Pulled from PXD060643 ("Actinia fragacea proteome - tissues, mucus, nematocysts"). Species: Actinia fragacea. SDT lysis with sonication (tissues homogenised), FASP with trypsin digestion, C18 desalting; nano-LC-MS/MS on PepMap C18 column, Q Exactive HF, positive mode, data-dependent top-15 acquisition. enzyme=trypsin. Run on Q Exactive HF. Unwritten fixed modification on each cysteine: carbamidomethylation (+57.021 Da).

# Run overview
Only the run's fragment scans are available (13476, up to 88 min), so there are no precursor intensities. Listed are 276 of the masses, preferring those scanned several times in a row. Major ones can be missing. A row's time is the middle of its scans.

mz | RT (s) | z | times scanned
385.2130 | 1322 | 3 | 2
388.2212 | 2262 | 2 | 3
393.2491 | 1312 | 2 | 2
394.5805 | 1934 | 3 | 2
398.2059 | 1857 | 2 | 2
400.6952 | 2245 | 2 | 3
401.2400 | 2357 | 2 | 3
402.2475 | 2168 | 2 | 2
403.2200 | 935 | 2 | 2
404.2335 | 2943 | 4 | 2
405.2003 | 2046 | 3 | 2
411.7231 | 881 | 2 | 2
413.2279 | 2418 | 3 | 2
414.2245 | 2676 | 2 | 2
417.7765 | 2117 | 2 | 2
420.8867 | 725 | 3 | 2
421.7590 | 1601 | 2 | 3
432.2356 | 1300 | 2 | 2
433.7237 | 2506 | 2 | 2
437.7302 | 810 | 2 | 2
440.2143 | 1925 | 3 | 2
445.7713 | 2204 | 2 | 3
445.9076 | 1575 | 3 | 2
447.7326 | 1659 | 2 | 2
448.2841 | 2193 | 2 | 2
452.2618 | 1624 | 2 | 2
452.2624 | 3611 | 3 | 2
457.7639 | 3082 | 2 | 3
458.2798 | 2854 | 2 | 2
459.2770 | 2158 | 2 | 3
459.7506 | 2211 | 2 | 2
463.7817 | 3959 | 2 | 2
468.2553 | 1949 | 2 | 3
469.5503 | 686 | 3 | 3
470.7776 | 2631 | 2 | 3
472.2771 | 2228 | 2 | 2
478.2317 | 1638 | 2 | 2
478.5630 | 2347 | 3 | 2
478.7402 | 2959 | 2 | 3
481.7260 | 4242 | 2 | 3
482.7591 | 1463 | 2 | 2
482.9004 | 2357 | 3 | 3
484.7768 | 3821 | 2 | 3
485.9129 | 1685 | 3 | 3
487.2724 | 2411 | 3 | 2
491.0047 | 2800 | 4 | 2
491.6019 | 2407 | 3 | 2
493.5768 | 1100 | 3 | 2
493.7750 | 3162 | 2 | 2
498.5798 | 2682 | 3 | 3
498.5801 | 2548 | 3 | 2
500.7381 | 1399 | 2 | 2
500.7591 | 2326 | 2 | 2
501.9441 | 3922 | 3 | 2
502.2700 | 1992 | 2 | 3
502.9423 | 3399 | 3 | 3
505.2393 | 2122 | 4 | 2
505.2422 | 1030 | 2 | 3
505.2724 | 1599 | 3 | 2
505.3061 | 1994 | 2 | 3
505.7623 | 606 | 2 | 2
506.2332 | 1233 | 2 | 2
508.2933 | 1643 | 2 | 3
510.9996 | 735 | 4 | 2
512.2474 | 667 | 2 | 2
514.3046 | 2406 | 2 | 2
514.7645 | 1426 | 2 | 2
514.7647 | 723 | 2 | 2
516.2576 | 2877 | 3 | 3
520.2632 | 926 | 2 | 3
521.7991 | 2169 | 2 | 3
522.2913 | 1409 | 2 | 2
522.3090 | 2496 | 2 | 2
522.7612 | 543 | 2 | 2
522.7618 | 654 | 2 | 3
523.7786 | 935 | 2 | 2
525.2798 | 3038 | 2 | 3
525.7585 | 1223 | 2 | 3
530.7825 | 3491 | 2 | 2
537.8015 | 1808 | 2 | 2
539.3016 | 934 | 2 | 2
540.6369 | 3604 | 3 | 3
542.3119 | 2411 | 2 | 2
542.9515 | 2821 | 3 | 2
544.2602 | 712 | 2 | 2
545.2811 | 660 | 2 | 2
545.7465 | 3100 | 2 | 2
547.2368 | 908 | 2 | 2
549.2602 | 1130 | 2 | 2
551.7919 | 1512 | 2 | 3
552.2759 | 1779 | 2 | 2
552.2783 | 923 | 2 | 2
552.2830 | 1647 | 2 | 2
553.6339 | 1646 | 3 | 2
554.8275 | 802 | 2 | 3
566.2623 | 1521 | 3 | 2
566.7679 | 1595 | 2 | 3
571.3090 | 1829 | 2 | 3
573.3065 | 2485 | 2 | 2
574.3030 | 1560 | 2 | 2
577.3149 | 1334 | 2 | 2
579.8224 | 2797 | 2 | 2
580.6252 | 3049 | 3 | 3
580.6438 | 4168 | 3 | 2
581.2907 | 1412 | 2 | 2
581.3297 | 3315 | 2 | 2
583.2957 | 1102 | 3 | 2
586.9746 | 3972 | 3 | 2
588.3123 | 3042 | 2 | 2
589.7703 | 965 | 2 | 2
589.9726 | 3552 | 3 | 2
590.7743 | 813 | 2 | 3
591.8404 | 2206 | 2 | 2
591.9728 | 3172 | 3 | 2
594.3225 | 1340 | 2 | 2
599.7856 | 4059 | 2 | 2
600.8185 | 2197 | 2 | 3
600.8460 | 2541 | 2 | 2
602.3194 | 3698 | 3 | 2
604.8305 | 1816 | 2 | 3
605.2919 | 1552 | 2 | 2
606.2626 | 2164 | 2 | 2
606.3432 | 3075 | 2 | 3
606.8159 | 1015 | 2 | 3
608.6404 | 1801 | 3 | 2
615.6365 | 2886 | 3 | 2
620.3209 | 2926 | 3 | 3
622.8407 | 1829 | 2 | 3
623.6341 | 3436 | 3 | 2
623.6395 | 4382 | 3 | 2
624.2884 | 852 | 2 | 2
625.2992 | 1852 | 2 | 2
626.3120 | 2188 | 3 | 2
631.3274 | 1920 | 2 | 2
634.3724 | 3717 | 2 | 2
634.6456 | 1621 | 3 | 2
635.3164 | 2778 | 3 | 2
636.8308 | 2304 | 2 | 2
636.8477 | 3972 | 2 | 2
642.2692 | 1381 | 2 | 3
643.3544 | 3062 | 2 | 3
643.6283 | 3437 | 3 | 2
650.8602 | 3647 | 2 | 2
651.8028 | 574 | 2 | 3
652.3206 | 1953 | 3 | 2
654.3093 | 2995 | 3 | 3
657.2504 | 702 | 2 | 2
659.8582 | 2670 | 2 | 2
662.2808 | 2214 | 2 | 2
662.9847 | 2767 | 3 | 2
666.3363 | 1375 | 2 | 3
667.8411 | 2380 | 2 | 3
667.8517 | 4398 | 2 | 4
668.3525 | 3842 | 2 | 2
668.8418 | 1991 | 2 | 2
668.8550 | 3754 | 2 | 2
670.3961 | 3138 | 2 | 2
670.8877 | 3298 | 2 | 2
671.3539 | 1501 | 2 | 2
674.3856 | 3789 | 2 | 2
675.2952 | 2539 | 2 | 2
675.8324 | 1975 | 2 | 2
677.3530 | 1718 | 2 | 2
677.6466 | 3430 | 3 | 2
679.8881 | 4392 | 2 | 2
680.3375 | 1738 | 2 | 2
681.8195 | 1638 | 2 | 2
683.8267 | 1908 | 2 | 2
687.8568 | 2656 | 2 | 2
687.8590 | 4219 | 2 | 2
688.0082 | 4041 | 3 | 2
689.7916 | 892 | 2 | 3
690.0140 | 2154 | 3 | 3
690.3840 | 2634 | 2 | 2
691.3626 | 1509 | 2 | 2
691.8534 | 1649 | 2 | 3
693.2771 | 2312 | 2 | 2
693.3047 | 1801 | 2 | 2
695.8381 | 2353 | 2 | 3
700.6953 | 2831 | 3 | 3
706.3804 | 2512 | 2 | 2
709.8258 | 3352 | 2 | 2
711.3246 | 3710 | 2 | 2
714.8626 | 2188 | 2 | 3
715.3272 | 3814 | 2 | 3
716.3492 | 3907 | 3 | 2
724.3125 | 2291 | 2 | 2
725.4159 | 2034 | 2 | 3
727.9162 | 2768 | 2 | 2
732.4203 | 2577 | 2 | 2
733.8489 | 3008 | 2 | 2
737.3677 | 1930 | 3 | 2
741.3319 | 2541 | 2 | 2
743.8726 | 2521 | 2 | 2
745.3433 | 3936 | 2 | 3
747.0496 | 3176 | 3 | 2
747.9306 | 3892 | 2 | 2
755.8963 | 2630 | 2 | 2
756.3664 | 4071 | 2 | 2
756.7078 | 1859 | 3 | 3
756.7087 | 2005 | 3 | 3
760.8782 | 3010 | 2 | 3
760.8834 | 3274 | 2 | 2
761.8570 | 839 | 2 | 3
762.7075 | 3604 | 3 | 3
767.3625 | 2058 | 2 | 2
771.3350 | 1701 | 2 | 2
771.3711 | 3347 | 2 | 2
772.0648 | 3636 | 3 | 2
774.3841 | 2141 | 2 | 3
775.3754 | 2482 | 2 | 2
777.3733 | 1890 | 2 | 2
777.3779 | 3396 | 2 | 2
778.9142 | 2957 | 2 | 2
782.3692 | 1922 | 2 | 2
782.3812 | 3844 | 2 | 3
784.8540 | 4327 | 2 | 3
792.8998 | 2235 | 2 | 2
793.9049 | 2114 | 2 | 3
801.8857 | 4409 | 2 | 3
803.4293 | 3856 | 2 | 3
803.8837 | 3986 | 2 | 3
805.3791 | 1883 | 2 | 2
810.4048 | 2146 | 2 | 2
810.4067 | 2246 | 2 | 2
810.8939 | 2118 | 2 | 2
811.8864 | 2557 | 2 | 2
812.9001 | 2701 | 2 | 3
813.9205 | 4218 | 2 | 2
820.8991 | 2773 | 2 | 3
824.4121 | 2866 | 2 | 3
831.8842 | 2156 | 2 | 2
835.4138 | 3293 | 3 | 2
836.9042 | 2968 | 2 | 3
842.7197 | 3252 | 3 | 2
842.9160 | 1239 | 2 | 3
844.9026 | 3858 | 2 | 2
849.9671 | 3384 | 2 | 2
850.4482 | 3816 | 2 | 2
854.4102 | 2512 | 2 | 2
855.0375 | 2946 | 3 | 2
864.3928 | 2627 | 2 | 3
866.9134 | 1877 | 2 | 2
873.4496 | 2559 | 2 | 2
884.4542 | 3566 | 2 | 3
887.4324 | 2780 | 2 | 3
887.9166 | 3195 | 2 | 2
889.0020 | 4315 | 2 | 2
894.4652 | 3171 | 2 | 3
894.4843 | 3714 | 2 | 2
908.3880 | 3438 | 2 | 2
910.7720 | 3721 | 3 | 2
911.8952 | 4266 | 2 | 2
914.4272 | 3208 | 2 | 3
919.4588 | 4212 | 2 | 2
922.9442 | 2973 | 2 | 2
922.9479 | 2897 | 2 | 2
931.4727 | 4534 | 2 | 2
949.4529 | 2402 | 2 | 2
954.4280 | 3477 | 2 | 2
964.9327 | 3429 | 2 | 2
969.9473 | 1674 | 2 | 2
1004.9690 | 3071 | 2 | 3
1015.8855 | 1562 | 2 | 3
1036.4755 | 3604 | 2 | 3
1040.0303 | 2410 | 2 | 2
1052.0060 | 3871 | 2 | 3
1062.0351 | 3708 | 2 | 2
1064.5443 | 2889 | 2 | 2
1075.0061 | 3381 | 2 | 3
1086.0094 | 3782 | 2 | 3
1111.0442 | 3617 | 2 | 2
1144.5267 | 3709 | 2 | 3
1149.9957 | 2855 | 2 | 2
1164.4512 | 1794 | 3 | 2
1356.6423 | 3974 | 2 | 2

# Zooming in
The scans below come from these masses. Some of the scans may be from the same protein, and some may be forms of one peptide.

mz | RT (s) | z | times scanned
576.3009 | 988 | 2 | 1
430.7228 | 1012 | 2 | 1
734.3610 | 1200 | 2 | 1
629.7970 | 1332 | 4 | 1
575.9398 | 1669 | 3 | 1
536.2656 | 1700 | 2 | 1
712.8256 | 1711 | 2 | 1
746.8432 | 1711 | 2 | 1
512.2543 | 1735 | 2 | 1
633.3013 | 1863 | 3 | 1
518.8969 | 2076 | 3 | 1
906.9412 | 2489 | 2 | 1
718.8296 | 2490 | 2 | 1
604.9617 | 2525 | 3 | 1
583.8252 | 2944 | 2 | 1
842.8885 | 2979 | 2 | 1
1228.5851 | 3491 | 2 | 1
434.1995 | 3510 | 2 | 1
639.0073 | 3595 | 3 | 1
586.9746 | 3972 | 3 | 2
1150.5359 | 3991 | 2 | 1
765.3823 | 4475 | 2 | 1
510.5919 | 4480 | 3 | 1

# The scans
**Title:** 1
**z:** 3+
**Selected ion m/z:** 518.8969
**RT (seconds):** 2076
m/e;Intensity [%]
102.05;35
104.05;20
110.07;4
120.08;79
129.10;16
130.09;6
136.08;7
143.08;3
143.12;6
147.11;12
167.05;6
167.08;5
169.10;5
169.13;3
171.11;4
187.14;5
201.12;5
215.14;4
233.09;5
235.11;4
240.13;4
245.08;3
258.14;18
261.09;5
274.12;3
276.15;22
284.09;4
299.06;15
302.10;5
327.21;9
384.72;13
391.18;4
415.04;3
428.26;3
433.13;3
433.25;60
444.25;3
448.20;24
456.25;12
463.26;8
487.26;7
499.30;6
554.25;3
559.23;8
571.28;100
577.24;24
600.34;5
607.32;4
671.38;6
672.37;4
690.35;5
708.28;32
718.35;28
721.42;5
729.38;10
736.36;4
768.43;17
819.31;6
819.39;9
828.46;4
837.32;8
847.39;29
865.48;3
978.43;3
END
Assignments: 147.11 is y1 +K, 276.15 is y2 +E, 391.18 is y3 +D, 448.20 is y4 +G, 577.24 is y5 +E, 708.28 is y6 +M, 837.32 is y7 +E, 327.21 is b3 +RGL, 456.25 is b4 +E, 571.28 is b5 +D, 718.35 is b6 +F, 847.39 is b7 +E, 978.43 is b8 +M, 129.10 is y1-18, 130.09 is y1-17, 258.14 is y2-18, 559.23 is y5-18, 819.31 is y7-18, 554.25 is b5-17, 428.26 is a4, 690.35 is a6, 819.39 is a7, 143.12 is int. GL-28, 171.11 is int. GL, 233.09 is int. EM-28, 245.08 is int. ED, 261.09 is int. EM, 284.09 is int. EGD-18, 302.10 is int. EGD, 433.13 is int. MEGD, 102.05 is E immonium, 104.05 is M immonium, 120.08 is F immonium
Top hit: RGLEDFEMEGDEK [secure, 99%]
Protein: Tropomyosin-2-like (LOC116301538, A0A6P8IIC1, Actinia tenebrosa)

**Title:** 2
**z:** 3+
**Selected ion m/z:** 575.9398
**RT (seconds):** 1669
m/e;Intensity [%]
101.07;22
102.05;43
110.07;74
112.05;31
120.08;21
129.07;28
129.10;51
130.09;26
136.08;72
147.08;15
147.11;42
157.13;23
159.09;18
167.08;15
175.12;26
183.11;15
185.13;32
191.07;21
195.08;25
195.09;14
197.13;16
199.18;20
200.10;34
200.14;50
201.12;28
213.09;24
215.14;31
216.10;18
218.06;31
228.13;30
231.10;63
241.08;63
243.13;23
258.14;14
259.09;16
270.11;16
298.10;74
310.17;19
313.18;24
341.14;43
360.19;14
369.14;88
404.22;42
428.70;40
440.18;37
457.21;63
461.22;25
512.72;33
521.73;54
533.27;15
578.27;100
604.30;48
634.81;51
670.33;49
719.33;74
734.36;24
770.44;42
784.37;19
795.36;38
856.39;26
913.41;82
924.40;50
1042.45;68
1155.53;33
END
Assignments: 175.12 is y1 +R, 404.22 is y4 +AGT, 533.27 is y5 +E, 604.30 is y6 +A, 719.33 is y7 +D, 856.39 is y8 +H, 428.70 is y8^2, 913.41 is y9 +G, 457.21 is y9^2, 1042.45 is y10 +E, 521.73 is y10^2, 1155.53 is y11 +L, 578.27 is y11^2, 634.81 is y12^2 +L, 670.33 is y13^2 +A, 734.36 is y15^2 +GA, 259.09 is b2 +EE, 512.72 is y10-18^2, 241.08 is b2-18, 298.10 is b3-18, 369.14 is b4-18, 440.18 is b5-18, 102.05 is a1, 231.10 is a2, 101.07 is int. GA-28, 129.07 is int. GA, 157.13 is int. AL-28, 185.13 is int. AL, 195.09 is int. GH, 200.10 is int. GAA, 215.14 is int. LE-28, 243.13 is int. LE, 313.18 is int. GAAL, 110.07 is H immonium
Top hit: EEGAALLEGHDAEAGTR [secure, 99%]
Protein: HIV Tat-specific factor 1-like (LOC116301984, A0A6P8IJX9, Actinia tenebrosa)

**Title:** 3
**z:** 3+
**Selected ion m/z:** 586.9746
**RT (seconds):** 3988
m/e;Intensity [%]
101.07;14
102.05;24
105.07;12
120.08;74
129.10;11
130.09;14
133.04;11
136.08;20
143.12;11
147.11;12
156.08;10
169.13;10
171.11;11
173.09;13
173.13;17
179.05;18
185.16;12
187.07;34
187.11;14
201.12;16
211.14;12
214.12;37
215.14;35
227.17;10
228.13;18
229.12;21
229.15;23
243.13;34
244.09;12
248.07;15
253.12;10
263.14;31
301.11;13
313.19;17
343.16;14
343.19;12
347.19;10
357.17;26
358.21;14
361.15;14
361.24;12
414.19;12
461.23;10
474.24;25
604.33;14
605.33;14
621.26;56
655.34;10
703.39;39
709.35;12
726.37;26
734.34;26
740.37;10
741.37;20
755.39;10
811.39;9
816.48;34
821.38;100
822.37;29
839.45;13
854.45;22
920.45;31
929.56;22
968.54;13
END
Assignments: 147.11 is y1 +K, 347.19 is y3 +AE, 461.23 is y4 +N, 621.26 is y5 +C, 734.34 is y6 +I, 821.38 is y7 +S, 920.45 is y8 +V, 214.12 is b2 +VN, 313.19 is b3 +V, 655.34 is b6 +LND, 726.37 is b7 +A, 839.45 is b8 +L, 129.10 is y1-18, 130.09 is y1-17, 709.35 is b7-17, 301.11 is int. NDA, 343.16 is int. LND, 361.15 is int. SIC, 414.19 is int. LNDA, 102.05 is E immonium, 133.04 is C(cam) immonium
Top hit: VNVLNDALVSICNAEK [secure, 99%]
Protein: 40S ribosomal protein S15a-like (LOC116303416, A0A6P8IRB2, Actinia tenebrosa)

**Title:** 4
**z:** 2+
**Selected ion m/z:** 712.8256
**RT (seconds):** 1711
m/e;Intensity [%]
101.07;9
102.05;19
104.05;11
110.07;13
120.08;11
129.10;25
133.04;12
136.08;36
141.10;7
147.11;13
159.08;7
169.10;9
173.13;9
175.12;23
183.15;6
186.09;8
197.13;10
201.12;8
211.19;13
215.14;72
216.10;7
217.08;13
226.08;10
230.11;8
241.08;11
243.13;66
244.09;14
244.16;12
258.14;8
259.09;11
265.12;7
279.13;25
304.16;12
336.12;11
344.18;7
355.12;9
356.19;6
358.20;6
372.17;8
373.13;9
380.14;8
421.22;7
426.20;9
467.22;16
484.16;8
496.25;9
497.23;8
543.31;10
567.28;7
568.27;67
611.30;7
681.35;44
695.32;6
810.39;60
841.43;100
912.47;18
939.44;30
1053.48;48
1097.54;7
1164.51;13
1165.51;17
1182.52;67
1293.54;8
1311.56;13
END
Assignments: 175.12 is y1 +R, 304.16 is y2 +E, 467.22 is y3 +Y, 568.27 is y4 +T, 681.35 is y5 +I, 810.39 is y6 +E, 939.44 is y7 +E, 1053.48 is y8 +N, 1182.52 is y9 +E, 1311.56 is y10 +E, 243.13 is b2 +LE, 372.17 is b3 +E, 1164.51 is y9-18, 1293.54 is y10-18, 215.14 is a2, 344.18 is a3, 216.10 is int. EN-28, 226.08 is int. EN-18, 241.08 is int. EE-18, 244.09 is int. EN, 259.09 is int. EE, 265.12 is int. TY, 355.12 is int. EEN-18, 373.13 is int. EEN, 102.05 is E immonium, 136.08 is Y immonium, 1165.51 is y9-18+i
Top hit: LEENEEITYER [probable, 90%]
Protein: Tropomyosin-2-like (LOC116301538, A0A6P8IIC1, Actinia tenebrosa)

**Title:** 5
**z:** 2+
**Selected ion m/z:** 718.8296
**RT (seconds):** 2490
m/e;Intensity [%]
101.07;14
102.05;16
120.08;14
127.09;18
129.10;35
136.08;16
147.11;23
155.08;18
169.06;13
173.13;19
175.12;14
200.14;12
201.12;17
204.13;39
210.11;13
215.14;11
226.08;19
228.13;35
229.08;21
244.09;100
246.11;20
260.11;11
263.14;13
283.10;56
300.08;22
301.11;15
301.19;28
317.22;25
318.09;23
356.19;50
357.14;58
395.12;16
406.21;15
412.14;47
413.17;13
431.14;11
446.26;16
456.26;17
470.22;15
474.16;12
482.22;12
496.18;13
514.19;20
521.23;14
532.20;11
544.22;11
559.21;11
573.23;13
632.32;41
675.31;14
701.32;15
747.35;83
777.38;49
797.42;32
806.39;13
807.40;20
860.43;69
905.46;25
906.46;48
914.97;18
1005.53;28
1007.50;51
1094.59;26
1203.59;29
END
Assignments: 147.11 is y1 +K, 204.13 is y2 +G, 317.22 is y3 +L, 446.26 is y4 +E, 632.32 is y6 +GE, 747.35 is y7 +D, 860.43 is y8 +I, 1007.50 is y9 +F, 301.11 is b3 +EGN, 129.10 is y1-18, 169.06 is b2-18, 283.10 is b3-18, 412.14 is b4-18, 559.21 is b5-18, 102.05 is a1, 431.14 is int. DGEE, 120.08 is F immonium
Top hit: EGNEFIDGEELGK [secure, 98%]
Protein: HIV Tat-specific factor 1-like (LOC116301984, A0A6P8IJX9, Actinia tenebrosa)

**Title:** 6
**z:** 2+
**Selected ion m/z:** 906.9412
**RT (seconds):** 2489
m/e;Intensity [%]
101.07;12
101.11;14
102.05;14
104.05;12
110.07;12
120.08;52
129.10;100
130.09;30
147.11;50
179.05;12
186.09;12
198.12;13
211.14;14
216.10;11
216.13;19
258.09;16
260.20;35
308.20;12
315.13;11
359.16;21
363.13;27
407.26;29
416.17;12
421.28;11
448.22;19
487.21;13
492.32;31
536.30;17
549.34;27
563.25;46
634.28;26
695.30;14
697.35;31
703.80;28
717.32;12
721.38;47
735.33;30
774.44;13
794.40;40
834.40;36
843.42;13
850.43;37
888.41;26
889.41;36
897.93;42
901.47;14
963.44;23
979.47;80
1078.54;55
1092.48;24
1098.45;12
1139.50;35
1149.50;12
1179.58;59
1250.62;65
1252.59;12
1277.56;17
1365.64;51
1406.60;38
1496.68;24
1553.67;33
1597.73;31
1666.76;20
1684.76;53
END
Assignments: no ion series assigned
Top hit: no reliable match

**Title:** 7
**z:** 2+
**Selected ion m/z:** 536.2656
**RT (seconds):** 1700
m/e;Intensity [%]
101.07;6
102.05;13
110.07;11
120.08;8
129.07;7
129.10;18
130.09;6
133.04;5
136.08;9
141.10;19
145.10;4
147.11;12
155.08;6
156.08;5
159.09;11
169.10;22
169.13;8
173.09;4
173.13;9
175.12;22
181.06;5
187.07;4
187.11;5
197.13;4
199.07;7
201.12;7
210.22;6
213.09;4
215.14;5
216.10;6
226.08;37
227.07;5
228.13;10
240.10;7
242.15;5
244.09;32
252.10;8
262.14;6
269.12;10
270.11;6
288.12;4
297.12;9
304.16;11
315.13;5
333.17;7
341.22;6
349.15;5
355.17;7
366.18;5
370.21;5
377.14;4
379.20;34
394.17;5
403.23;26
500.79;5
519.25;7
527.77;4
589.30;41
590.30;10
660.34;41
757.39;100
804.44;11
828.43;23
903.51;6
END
Assignments: 175.12 is y1 +R, 304.16 is y2 +E, 403.23 is y3 +V, 589.30 is y4 +W, 660.34 is y5 +A, 757.39 is y6 +P, 379.20 is y6^2, 828.43 is y7 +A, 244.09 is b2 +EN, 315.13 is b3 +A, 226.08 is b2-18, 227.07 is b2-17, 297.12 is b3-18, 394.17 is b4-18, 102.05 is a1, 216.10 is a2, 141.10 is int. AP-28, 169.10 is int. AP, 355.17 is int. PAW, 159.09 is W immonium
Top hit: ENAPAWVER [secure, 99%]
Protein: Reticulocalbin-3 (LOC116294963, A0A6P8HSW0, Actinia tenebrosa)

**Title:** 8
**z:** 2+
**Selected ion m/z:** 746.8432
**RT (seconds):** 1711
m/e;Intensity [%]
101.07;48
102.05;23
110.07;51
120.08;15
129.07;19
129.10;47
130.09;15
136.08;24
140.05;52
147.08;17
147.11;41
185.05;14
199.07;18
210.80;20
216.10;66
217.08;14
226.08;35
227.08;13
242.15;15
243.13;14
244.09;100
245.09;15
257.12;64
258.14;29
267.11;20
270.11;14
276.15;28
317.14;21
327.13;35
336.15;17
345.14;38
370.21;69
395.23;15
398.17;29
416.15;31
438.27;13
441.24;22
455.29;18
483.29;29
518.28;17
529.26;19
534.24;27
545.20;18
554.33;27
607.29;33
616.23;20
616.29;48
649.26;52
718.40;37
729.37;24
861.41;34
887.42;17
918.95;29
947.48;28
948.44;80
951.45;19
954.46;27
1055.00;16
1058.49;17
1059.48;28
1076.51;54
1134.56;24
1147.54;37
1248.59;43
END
Assignments: 147.11 is y1 +K, 276.15 is y2 +E, 616.29 is y6, 729.37 is y7 +L, 947.48 is y9 +AF, 1076.51 is y10 +E, 607.29 is y11^2 +H, 416.15 is b3 +YDH, 545.20 is b4 +E, 616.23 is b5 +A, 129.10 is y1-18, 130.09 is y1-17, 258.14 is y2-18, 1059.48 is y10-17, 270.11 is int. GPD, 102.05 is E immonium, 110.07 is H immonium, 120.08 is F immonium, 136.08 is Y immonium
Top hit: YDHEAFLGPDAEK at M+1 [secure, 99%]
Protein: Reticulocalbin-3 (LOC116294963, A0A6P8HSW0, Actinia tenebrosa)

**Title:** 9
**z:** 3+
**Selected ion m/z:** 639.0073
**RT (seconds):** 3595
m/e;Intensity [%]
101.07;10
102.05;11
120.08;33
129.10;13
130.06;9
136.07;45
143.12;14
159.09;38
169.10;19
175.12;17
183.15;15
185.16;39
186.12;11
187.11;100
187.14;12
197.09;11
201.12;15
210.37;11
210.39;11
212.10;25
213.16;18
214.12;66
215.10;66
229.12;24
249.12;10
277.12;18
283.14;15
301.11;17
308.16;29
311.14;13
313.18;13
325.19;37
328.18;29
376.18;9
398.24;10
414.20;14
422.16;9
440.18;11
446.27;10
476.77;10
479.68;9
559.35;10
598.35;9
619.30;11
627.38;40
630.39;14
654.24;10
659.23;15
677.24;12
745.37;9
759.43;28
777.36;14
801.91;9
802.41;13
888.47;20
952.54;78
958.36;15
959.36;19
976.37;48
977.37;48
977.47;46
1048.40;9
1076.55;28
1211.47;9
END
Relative to scan 3, this peptide measures about 156.10 Da heavier. The peaks in common include that scan's b2 and b3. Moved by the same mass: scan 3's y5 to 777.36 (y6 here), y7 to 977.47 (y8 here), y8 to 1076.55 (y9 here).
Assignments: 175.12 is y1 +R, 777.36 is y6, 977.47 is y8 +SI, 1076.55 is y9 +V, 745.37 is y13^2, 801.91 is y14^2 +L, 214.12 is b2 +VN, 313.18 is b3 +V, 197.09 is b2-17, 186.12 is a2, 102.05 is E immonium, 802.41 is y14^2+i
Top hit: VNVLNDALVSICNAEKR [probable, 90%]
Protein: 40S ribosomal protein S15a-like (LOC116303416, A0A6P8IRB2, Actinia tenebrosa)

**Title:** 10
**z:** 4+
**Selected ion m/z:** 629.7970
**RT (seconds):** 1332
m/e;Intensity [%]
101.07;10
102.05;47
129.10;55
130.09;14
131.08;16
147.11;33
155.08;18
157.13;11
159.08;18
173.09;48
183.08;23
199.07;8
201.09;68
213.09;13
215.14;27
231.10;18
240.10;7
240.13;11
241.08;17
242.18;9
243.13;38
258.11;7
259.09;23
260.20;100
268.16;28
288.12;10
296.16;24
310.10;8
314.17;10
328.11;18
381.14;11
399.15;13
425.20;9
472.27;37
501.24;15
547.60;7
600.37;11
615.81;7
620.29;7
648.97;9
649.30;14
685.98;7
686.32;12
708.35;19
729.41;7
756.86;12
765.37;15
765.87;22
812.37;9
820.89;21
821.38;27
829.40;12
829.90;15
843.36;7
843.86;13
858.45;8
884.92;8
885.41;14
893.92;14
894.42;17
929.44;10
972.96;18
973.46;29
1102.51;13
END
Assignments: 147.11 is y1 +K, 260.20 is y2 +L, 472.27 is y4 +PD, 600.37 is y5 +K, 729.41 is y6 +E, 858.45 is y7 +E, 1102.51 is y9 +ED, 615.81 is y10^2 +K, 708.35 is y12^2 +GQ, 765.37 is y13^2 +N, 829.40 is y14^2 +Q, 893.92 is y15^2 +E, 929.44 is y16^2 +A, 972.96 is y17^2 +S, 648.97 is y17^3, 201.09 is b2 +EA, 314.17 is b3 +I, 129.10 is y1-18, 130.09 is y1-17, 242.18 is y2-18, 756.86 is y13-17^2, 820.89 is y14-17^2, 884.92 is y15-18^2, 885.41 is y15-17^2, 183.08 is b2-18, 296.16 is b3-18, 425.20 is b4-18, 102.05 is a1, 173.09 is a2, 131.08 is int. SA-28, 159.08 is int. SA, 213.09 is int. PD, 215.14 is int. IE-28, 231.10 is int. EE-28, 240.10 is int. EQ-18, 241.08 is int. EE-18, 243.13 is int. IE, 258.11 is int. EQ, 259.09 is int. EE, 288.12 is int. ESA, 101.07 is Q immonium, 649.30 is y17^3+i, 821.38 is y14-17^2+i, 829.90 is y14^2+i, 894.42 is y15^2+i, 973.46 is y17^2+i
Top hit: EAIEESAEQNGQKEDEEKPDLK [secure, 99%]
Protein: HIV Tat-specific factor 1-like (LOC116301984, A0A6P8IJX9, Actinia tenebrosa)

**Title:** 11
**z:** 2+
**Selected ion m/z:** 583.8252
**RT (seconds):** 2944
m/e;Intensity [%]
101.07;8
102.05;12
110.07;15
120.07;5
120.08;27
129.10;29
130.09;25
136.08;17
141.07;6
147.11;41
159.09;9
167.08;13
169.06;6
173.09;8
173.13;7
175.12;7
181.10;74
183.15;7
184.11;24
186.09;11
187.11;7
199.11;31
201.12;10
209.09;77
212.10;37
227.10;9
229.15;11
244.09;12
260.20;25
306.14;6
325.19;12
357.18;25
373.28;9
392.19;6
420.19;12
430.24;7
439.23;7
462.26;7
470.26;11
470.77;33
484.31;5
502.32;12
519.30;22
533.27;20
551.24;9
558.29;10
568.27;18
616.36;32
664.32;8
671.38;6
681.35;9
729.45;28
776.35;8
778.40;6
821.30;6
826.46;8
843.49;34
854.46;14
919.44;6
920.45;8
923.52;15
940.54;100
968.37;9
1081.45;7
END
Assignments: 147.11 is y1 +K, 260.20 is y2 +L, 373.28 is y3 +I, 502.32 is y4 +E, 616.36 is y5 +N, 729.45 is y6 +L, 843.49 is y7 +N, 940.54 is y8 +P, 470.77 is y8^2, 519.30 is y9^2 +P, 227.10 is b2 +EP, 129.10 is y1-18, 130.09 is y1-17, 484.31 is y4-18, 826.46 is y7-17, 923.52 is y8-17, 462.26 is y8-17^2, 209.09 is b2-18, 306.14 is b3-18, 420.19 is b4-18, 533.27 is b5-18, 776.35 is b7-18, 102.05 is a1, 199.11 is a2, 184.11 is int. PN-28, 212.10 is int. PN, 244.09 is int. NE, 325.19 is int. PNL, 357.18 is int. LNE, 439.23 is int. PNLN, 470.26 is int. LNEI, 568.27 is int. PNLNE, 681.35 is int. PNLNEI
Top hit: EPPNLNEILK [secure, 99%]
Protein: Nucleolar protein 4-like isoform X1 (LOC116288926, A0A6P8HGE1, Actinia tenebrosa)

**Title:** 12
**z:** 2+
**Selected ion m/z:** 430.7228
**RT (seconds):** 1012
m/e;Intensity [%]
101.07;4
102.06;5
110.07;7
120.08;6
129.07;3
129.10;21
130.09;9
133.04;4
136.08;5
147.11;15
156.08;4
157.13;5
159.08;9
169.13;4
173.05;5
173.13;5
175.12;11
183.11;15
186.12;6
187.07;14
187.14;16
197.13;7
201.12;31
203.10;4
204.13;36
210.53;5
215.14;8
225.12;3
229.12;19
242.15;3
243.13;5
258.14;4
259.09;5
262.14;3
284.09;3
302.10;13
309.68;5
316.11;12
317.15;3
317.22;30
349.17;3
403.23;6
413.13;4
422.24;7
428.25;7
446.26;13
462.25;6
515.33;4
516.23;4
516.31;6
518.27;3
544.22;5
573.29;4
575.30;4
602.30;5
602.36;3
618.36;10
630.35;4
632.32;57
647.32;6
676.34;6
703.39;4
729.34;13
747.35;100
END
Relative to scan 5, this peptide measures about 576.21 Da lighter. Shared peaks include scan 5's y1, y2, y3, y4, y6 and y7.
Assignments: 147.11 is y1 +K, 204.13 is y2 +G, 317.22 is y3 +L, 446.26 is y4 +E, 575.30 is y5 +E, 632.32 is y6 +G, 747.35 is y7 +D, 229.12 is b2 +ID, 544.22 is b5 +GEE, 129.10 is y1-18, 130.09 is y1-17, 186.12 is y2-18, 428.25 is y4-18, 729.34 is y7-18, 201.12 is a2, 258.14 is a3, 516.23 is a5, 159.08 is int. GE-28, 173.05 is int. DG, 187.07 is int. GE, 215.14 is int. EL-28, 225.12 is int. EL-18, 243.13 is int. EL, 259.09 is int. EE, 284.09 is int. DGE-18, 302.10 is int. DGE, 316.11 is int. GEE, 102.06 is E immonium
Top hit: IDGEELGK [secure, 99%]
Protein: HIV Tat-specific factor 1-like (LOC116301984, A0A6P8IJX9, Actinia tenebrosa)

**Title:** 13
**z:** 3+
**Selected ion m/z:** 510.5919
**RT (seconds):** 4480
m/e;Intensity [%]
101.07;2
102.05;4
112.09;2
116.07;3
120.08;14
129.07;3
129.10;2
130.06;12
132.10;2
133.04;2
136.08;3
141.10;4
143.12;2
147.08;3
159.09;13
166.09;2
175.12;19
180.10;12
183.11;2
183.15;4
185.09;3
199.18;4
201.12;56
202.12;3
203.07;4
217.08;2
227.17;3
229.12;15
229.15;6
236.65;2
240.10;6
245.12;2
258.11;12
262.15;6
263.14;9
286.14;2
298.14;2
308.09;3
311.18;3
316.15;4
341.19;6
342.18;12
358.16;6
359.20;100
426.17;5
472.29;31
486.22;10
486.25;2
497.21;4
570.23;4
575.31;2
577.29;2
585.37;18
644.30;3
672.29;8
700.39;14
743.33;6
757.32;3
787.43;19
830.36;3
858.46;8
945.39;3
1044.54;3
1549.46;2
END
Assignments: 175.12 is y1 +R, 262.15 is y2 +S, 359.20 is y3 +P, 180.10 is y3^2, 472.29 is y4 +L, 236.65 is y4^2, 585.37 is y5 +L, 700.39 is y6 +D, 787.43 is y7 +S, 858.46 is y8 +A, 1044.54 is y9 +W, 229.12 is b2 +DI, 358.16 is b3 +E, 486.22 is b4 +Q, 672.29 is b5 +W, 743.33 is b6 +A, 830.36 is b7 +S, 945.39 is b8 +D, 245.12 is y2-17, 341.19 is y3-18, 342.18 is y3-17, 201.12 is a2, 644.30 is a5, 185.09 is int. PS, 199.18 is int. LL-28, 203.07 is int. SD, 227.17 is int. LL, 240.10 is int. EQ-18, 258.11 is int. EQ, 298.14 is int. SDL-18, 316.15 is int. SDL, 101.07 is Q immonium, 102.05 is E immonium, 112.09 is R-17 immonium, 159.09 is W immonium
Top hit: DIEQWASDLLPSR [secure, 99%]
Protein: 40S ribosomal protein S15a-like (LOC116303416, A0A6P8IRB2, Actinia tenebrosa)

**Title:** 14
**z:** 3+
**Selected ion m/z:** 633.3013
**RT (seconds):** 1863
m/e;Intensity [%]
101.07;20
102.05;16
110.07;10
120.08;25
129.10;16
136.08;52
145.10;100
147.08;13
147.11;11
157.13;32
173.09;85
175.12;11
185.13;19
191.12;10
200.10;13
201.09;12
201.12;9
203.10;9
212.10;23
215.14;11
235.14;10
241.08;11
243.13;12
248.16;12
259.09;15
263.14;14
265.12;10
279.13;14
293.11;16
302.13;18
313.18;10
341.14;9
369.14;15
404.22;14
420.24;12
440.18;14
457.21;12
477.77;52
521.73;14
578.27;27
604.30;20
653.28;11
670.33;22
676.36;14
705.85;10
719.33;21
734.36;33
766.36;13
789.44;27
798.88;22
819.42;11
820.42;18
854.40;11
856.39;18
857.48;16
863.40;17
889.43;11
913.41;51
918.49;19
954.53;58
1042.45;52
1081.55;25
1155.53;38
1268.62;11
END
Relative to scan 2, this peptide measures about 172.08 Da heavier. Recurring here: scan 2's y9, y9^2, y10, y10^2, y11, y11^2, y13^2 and y15^2.
Assignments: 175.12 is y1 +R, 404.22 is y4 +AGT, 604.30 is y6 +AE, 719.33 is y7 +D, 856.39 is y8 +H, 913.41 is y9 +G, 457.21 is y9^2, 1042.45 is y10 +E, 521.73 is y10^2, 1155.53 is y11 +L, 578.27 is y11^2, 1268.62 is y12 +L, 670.33 is y13^2 +A, 705.85 is y14^2 +A, 734.36 is y15^2 +G, 798.88 is y16^2 +E, 863.40 is y17^2 +E, 173.09 is b2 +TA, 302.13 is b3 +E, 854.40 is y17-18^2, 145.10 is a2, 157.13 is int. AL-28, 185.13 is int. AL, 200.10 is int. GAA, 201.09 is int. AE, 215.14 is int. LE-28, 241.08 is int. EE-18, 243.13 is int. LE, 259.09 is int. EE, 313.18 is int. GAAL, 102.05 is E immonium, 110.07 is H immonium
Top hit: TAEEGAALLEGHDAEAGTR [secure, 99%]
Protein: HIV Tat-specific factor 1-like (LOC116301984, A0A6P8IJX9, Actinia tenebrosa)

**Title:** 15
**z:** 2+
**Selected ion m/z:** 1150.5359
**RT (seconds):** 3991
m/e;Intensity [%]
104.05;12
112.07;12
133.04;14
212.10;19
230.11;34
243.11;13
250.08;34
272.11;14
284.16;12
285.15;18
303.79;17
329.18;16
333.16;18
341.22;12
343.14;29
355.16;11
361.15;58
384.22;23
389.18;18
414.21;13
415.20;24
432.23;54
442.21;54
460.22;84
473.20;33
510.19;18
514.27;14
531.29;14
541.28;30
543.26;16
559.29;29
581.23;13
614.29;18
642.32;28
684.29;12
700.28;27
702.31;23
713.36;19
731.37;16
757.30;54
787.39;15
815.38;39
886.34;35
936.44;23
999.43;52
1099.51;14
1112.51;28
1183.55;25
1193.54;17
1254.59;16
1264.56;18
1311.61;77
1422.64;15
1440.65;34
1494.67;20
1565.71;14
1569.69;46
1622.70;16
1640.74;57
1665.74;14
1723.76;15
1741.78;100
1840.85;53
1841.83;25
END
Assignments: 700.28 is y7, 757.30 is y8 +G, 886.34 is y9 +E, 999.43 is y10 +L, 1112.51 is y11 +L, 1183.55 is y12 +A, 1254.59 is y13 +A, 1311.61 is y14 +G, 1440.65 is y15 +E, 1569.69 is y16 +E, 1640.74 is y17 +A, 1741.78 is y18 +T, 1840.85 is y19 +V, 230.11 is b3 +AGT, 361.15 is b4 +M, 460.22 is b5 +V, 559.29 is b6 +V, 731.37 is b8 +TA, 1422.64 is y15-18, 1622.70 is y17-18, 1723.76 is y18-18, 212.10 is b3-18, 343.14 is b4-18, 442.21 is b5-18, 541.28 is b6-18, 642.32 is b7-18, 713.36 is b8-18, 1099.51 is b12-18, 333.16 is a4, 432.23 is a5, 531.29 is a6, 389.18 is int. GTMV, 104.05 is M immonium
Top hit: AGTMVVTAEEGAALLEGHDAEAGT [secure, 99%]
Protein: HIV Tat-specific factor 1-like (LOC116301984, A0A6P8IJX9, Actinia tenebrosa)

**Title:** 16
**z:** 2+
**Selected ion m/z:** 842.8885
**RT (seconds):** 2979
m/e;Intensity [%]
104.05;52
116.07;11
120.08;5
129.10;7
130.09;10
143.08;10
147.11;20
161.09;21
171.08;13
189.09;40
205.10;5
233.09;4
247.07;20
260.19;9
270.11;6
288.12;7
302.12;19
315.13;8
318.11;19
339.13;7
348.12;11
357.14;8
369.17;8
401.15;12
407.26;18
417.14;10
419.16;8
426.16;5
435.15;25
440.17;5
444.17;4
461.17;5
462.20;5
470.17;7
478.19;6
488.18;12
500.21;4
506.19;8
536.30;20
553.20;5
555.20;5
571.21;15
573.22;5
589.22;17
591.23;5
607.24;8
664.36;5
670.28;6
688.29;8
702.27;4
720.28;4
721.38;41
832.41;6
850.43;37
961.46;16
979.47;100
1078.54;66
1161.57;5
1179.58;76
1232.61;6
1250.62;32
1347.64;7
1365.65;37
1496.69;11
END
Assignments: no ion series assigned
Top hit: no peptide assigned

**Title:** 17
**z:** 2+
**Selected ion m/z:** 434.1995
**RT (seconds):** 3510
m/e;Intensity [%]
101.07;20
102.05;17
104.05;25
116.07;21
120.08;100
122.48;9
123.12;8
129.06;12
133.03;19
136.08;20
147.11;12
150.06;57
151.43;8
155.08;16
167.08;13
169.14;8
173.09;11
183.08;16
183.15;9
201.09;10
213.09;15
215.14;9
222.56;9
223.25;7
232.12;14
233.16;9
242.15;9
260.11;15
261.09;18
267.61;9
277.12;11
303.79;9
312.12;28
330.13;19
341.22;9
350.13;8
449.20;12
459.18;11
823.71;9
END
Assignments: no ion series assigned
Top hit: no peptide assigned

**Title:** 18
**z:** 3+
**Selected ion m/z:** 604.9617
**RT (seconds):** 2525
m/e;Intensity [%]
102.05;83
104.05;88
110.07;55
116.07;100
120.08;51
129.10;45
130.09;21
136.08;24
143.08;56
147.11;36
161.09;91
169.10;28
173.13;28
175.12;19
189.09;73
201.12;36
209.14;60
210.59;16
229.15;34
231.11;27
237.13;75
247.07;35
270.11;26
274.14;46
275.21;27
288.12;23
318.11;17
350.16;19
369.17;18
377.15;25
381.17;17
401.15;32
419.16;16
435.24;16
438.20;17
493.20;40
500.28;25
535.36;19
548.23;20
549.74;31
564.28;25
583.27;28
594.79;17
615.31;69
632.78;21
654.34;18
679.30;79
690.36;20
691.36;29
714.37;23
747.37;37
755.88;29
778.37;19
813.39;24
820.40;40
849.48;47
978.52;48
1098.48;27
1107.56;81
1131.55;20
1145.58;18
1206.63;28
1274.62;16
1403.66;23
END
Assignments: no ion series assigned
Top hit: not identified

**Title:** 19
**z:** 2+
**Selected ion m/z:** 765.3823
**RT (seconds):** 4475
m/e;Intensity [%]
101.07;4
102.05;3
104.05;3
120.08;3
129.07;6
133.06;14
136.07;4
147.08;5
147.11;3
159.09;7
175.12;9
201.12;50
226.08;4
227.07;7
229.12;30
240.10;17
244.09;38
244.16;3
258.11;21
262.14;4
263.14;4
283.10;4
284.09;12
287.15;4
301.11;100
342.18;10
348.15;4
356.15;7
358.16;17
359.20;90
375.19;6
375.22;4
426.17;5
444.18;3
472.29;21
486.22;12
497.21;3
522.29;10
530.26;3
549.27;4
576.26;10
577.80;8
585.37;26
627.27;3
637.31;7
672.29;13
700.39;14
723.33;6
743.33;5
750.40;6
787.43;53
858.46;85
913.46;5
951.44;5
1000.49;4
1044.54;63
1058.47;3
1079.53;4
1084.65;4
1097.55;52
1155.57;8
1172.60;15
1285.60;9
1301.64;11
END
The same neutral mass as scan 13, at another charge and at about the same time. Recurring here: scan 13's y1, y3, y4, y5, y6, y7, y8 and y9.
Assignments: 175.12 is y1 +R, 359.20 is y3 +PS, 472.29 is y4 +L, 585.37 is y5 +L, 700.39 is y6 +D, 787.43 is y7 +S, 858.46 is y8 +A, 1044.54 is y9 +W, 1172.60 is y10 +Q, 1301.64 is y11 +E, 229.12 is b2 +DI, 358.16 is b3 +E, 486.22 is b4 +Q, 672.29 is b5 +W, 743.33 is b6 +A, 1058.47 is b9 +SDL, 342.18 is y3-17, 1155.57 is y10-17, 577.80 is y10-18^2, 201.12 is a2, 240.10 is int. EQ-18, 258.11 is int. EQ, 426.17 is int. EQW-18, 444.18 is int. EQW, 101.07 is Q immonium, 102.05 is E immonium, 159.09 is W immonium
Top hit: DIEQWASDLLPSR [secure, 99%]
Protein: 40S ribosomal protein S15a-like (LOC116303416, A0A6P8IRB2, Actinia tenebrosa)

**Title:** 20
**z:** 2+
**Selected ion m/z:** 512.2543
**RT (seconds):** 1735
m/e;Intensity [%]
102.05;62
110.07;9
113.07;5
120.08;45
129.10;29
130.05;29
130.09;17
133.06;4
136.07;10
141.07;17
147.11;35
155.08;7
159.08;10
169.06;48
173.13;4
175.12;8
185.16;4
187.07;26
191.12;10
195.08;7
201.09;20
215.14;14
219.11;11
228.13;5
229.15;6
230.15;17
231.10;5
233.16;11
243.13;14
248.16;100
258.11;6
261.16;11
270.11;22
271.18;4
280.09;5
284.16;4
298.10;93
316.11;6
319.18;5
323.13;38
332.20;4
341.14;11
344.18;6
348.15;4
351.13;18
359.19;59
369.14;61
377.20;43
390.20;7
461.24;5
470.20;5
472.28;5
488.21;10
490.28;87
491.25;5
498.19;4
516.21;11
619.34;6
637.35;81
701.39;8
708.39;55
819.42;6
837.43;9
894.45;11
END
Assignments: 147.11 is y1 +K, 248.16 is y2 +T, 377.20 is y3 +E, 490.28 is y4 +L, 637.35 is y5 +F, 319.18 is y5^2, 708.39 is y6 +A, 837.43 is y7 +E, 894.45 is y8 +G, 187.07 is b2 +EG, 316.11 is b3 +E, 129.10 is y1-18, 130.09 is y1-17, 230.15 is y2-18, 359.19 is y3-18, 472.28 is y4-18, 619.34 is y5-18, 819.42 is y7-18, 169.06 is b2-18, 298.10 is b3-18, 369.14 is b4-18, 516.21 is b5-18, 102.05 is a1, 159.08 is a2, 191.12 is int. AF-28, 201.09 is int. EA, 215.14 is int. LE-28, 219.11 is int. AF, 231.10 is int. ET, 233.16 is int. FL-28, 243.13 is int. LE, 258.11 is int. GEA, 261.16 is int. FL, 332.20 is int. AFL, 344.18 is int. LET, 348.15 is int. EAF, 390.20 is int. FLE, 461.24 is int. EAFL, 491.25 is int. FLET, 120.08 is F immonium
Top hit: EGEAFLETK [secure, 99%]
Protein: HIV Tat-specific factor 1-like (LOC116301984, A0A6P8IJX9, Actinia tenebrosa)

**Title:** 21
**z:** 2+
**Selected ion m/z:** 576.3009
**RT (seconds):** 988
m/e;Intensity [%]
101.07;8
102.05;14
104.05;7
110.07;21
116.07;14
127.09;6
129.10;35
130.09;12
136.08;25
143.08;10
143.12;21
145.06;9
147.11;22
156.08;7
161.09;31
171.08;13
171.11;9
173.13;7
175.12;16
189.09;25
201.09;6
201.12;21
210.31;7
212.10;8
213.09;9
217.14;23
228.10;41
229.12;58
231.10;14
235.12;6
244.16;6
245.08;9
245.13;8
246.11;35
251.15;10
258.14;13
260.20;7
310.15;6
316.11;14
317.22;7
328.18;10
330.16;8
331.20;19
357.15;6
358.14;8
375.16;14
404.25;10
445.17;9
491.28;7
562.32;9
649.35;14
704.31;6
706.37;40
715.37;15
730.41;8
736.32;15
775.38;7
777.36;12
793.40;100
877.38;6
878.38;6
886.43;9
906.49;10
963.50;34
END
Assignments: 147.11 is y1 +K, 260.20 is y2 +L, 317.22 is y3 +G, 404.25 is y4 +S, 491.28 is y5 +S, 562.32 is y6 +A, 649.35 is y7 +S, 706.37 is y8 +G, 793.40 is y9 +S, 906.49 is y10 +L, 963.50 is y11 +G, 189.09 is b2 +TS, 246.11 is b3 +G, 129.10 is y1-18, 130.09 is y1-17, 775.38 is y9-18, 171.08 is b2-18, 228.10 is b3-18, 161.09 is a2, 143.12 is int. GL-28, 145.06 is int. SG, 171.11 is int. GL, 173.13 is int. LS-28, 201.12 is int. LS, 258.14 is int. SGL
Top hit: TSGLSGSASSGLK [secure, 99%]
Protein: Nucleolar protein 4-like isoform X1 (LOC116288926, A0A6P8HGE1, Actinia tenebrosa)

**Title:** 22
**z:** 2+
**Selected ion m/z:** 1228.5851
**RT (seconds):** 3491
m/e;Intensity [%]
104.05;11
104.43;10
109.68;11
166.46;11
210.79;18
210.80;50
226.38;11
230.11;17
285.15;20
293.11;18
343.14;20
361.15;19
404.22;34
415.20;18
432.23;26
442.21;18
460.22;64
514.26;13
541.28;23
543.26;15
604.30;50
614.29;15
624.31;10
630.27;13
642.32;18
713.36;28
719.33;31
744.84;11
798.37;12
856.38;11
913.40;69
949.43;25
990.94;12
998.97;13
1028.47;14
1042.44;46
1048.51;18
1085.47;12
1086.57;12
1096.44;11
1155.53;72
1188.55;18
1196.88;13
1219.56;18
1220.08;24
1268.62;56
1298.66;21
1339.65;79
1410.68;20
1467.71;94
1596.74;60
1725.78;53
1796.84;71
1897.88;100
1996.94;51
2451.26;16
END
Relative to scan 15, the neutral mass is about 156.10 Da heavier. The peaks in common include that scan's b3, b4 and b5. Moved by the same mass: scan 15's y7 to 856.38 (y8 here), y8 to 913.40 (y9 here), y9 to 1042.44 (y10 here), y10 to 1155.53 (y11 here), y11 to 1268.62 (y12 here).
Assignments: 404.22 is y4, 604.30 is y6 +AE, 719.33 is y7 +D, 856.38 is y8 +H, 913.40 is y9 +G, 1042.44 is y10 +E, 1155.53 is y11 +L, 1268.62 is y12 +L, 1339.65 is y13 +A, 1410.68 is y14 +A, 1467.71 is y15 +G, 1596.74 is y16 +E, 1725.78 is y17 +E, 1796.84 is y18 +A, 1897.88 is y19 +T, 949.43 is y19^2, 1996.94 is y20 +V, 998.97 is y20^2, 1048.51 is y21^2 +V, 230.11 is b3 +AGT, 361.15 is b4 +M, 460.22 is b5 +V, 1188.55 is b13, 343.14 is b4-18, 442.21 is b5-18, 541.28 is b6-18, 642.32 is b7-18, 713.36 is b8-18, 1028.47 is b11-18, 432.23 is a5, 1219.56 is parent-18^2, 1220.08 is parent-17^2, 104.05 is M immonium
Top hit: AGTMVVTAEEGAALLEGHDAEAGTR [secure, 99%]
Protein: HIV Tat-specific factor 1-like (LOC116301984, A0A6P8IJX9, Actinia tenebrosa)

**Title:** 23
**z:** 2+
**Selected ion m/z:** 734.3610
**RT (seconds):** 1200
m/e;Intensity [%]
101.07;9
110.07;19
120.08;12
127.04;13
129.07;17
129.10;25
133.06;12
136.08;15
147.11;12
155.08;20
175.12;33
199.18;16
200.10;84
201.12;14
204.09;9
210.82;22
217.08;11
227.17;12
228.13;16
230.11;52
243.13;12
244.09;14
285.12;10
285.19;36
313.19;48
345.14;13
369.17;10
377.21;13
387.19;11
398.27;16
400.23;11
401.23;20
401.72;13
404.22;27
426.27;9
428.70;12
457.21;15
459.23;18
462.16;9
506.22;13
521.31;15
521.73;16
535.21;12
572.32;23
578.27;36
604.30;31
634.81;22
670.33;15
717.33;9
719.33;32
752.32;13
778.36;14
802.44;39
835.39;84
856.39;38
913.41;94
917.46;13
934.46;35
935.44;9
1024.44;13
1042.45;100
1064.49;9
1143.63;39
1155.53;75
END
Against scan 2, the neutral mass is about 258.09 Da lighter. Recurring here: scan 2's y9, y9^2, y10, y10^2, y11, y11^2, y12^2 and y13^2.
Assignments: 175.12 is y1 +R, 404.22 is y4 +AGT, 604.30 is y6 +AE, 719.33 is y7 +D, 856.39 is y8 +H, 428.70 is y8^2, 913.41 is y9 +G, 457.21 is y9^2, 1042.45 is y10 +E, 521.73 is y10^2, 1155.53 is y11 +L, 578.27 is y11^2, 634.81 is y12^2 +L, 670.33 is y13^2 +A, 129.07 is b2 +GA, 200.10 is b3 +A, 313.19 is b4 +L, 426.27 is b5 +L, 935.44 is b10, 1064.49 is b11 +E, 1024.44 is y10-18, 101.07 is a2, 285.19 is a4, 398.27 is a5, 199.18 is int. LL-28, 227.17 is int. LL, 230.11 is int. AGT, 243.13 is int. LE, 110.07 is H immonium
Top hit: GAALLEGHDAEAGTR [secure, 99%]
Protein: HIV Tat-specific factor 1-like (LOC116301984, A0A6P8IJX9, Actinia tenebrosa)

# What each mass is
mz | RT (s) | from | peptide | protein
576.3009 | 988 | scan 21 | TSGLSGSASSGLK | Nucleolar protein 4-like isoform X1 (A0A6P8HGE1)
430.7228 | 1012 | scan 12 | IDGEELGK | HIV Tat-specific factor 1-like (A0A6P8IJX9)
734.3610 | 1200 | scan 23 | GAALLEGHDAEAGTR | HIV Tat-specific factor 1-like (A0A6P8IJX9)
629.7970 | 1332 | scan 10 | EAIEESAEQNGQKEDEEKPDLK | HIV Tat-specific factor 1-like (A0A6P8IJX9)
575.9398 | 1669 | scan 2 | EEGAALLEGHDAEAGTR | HIV Tat-specific factor 1-like (A0A6P8IJX9)
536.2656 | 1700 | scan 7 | ENAPAWVER | Reticulocalbin-3 (A0A6P8HSW0)
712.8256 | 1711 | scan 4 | LEENEEITYER | Tropomyosin-2-like (A0A6P8IIC1)
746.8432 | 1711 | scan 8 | YDHEAFLGPDAEK at M+1 | Reticulocalbin-3 (A0A6P8HSW0)
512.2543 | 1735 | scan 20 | EGEAFLETK | HIV Tat-specific factor 1-like (A0A6P8IJX9)
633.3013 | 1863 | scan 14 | TAEEGAALLEGHDAEAGTR | HIV Tat-specific factor 1-like (A0A6P8IJX9)
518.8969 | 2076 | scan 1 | RGLEDFEMEGDEK | Tropomyosin-2-like (A0A6P8IIC1)
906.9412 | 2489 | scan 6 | unlabelled | -
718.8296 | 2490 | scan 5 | EGNEFIDGEELGK | HIV Tat-specific factor 1-like (A0A6P8IJX9)
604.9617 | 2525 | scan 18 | unlabelled | -
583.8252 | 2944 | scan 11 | EPPNLNEILK | Nucleolar protein 4-like isoform X1 (A0A6P8HGE1)
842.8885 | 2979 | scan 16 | unlabelled | -
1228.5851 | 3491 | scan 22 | AGTMVVTAEEGAALLEGHDAEAGTR | HIV Tat-specific factor 1-like (A0A6P8IJX9)
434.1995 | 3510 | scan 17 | unlabelled | -
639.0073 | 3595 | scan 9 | VNVLNDALVSICNAEKR | 40S ribosomal protein S15a-like (A0A6P8IRB2)
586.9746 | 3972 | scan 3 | VNVLNDALVSICNAEK | 40S ribosomal protein S15a-like (A0A6P8IRB2)
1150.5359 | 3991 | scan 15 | AGTMVVTAEEGAALLEGHDAEAGT | HIV Tat-specific factor 1-like (A0A6P8IJX9)
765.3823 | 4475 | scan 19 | DIEQWASDLLPSR | 40S ribosomal protein S15a-like (A0A6P8IRB2)
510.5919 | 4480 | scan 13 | DIEQWASDLLPSR | 40S ribosomal protein S15a-like (A0A6P8IRB2)

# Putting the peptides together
- Scans 1 and 4: 2 peptides of Tropomyosin-2-like (LOC116301538, A0A6P8IIC1, Actinia tenebrosa). These scans cover residues 88-100 and 167-177 of its 245 residues.
- Scans 2, 5, 10, 12, 14, 15, 20, 22 and 23: 9 peptides of HIV Tat-specific factor 1-like (LOC116301984, A0A6P8IJX9, Actinia tenebrosa). These scans cover residues 20-28, 71-83, 120-144 and 152-173 of its 202 residues.
- Scans 3, 9, 13 and 19: 3 peptides of 40S ribosomal protein S15a-like (LOC116303416, A0A6P8IRB2, Actinia tenebrosa). These scans cover residues 4-20 and 85-97 of its 130 residues.
- Scans 7 and 8: 2 peptides of Reticulocalbin-3 (LOC116294963, A0A6P8HSW0, Actinia tenebrosa). These scans cover residues 50-62 and 223-231 of its 315 residues.
- Scans 11 and 21: 2 peptides of Nucleolar protein 4-like isoform X1 (LOC116288926, A0A6P8HGE1, Actinia tenebrosa). These scans cover residues 471-493 of its 704 residues.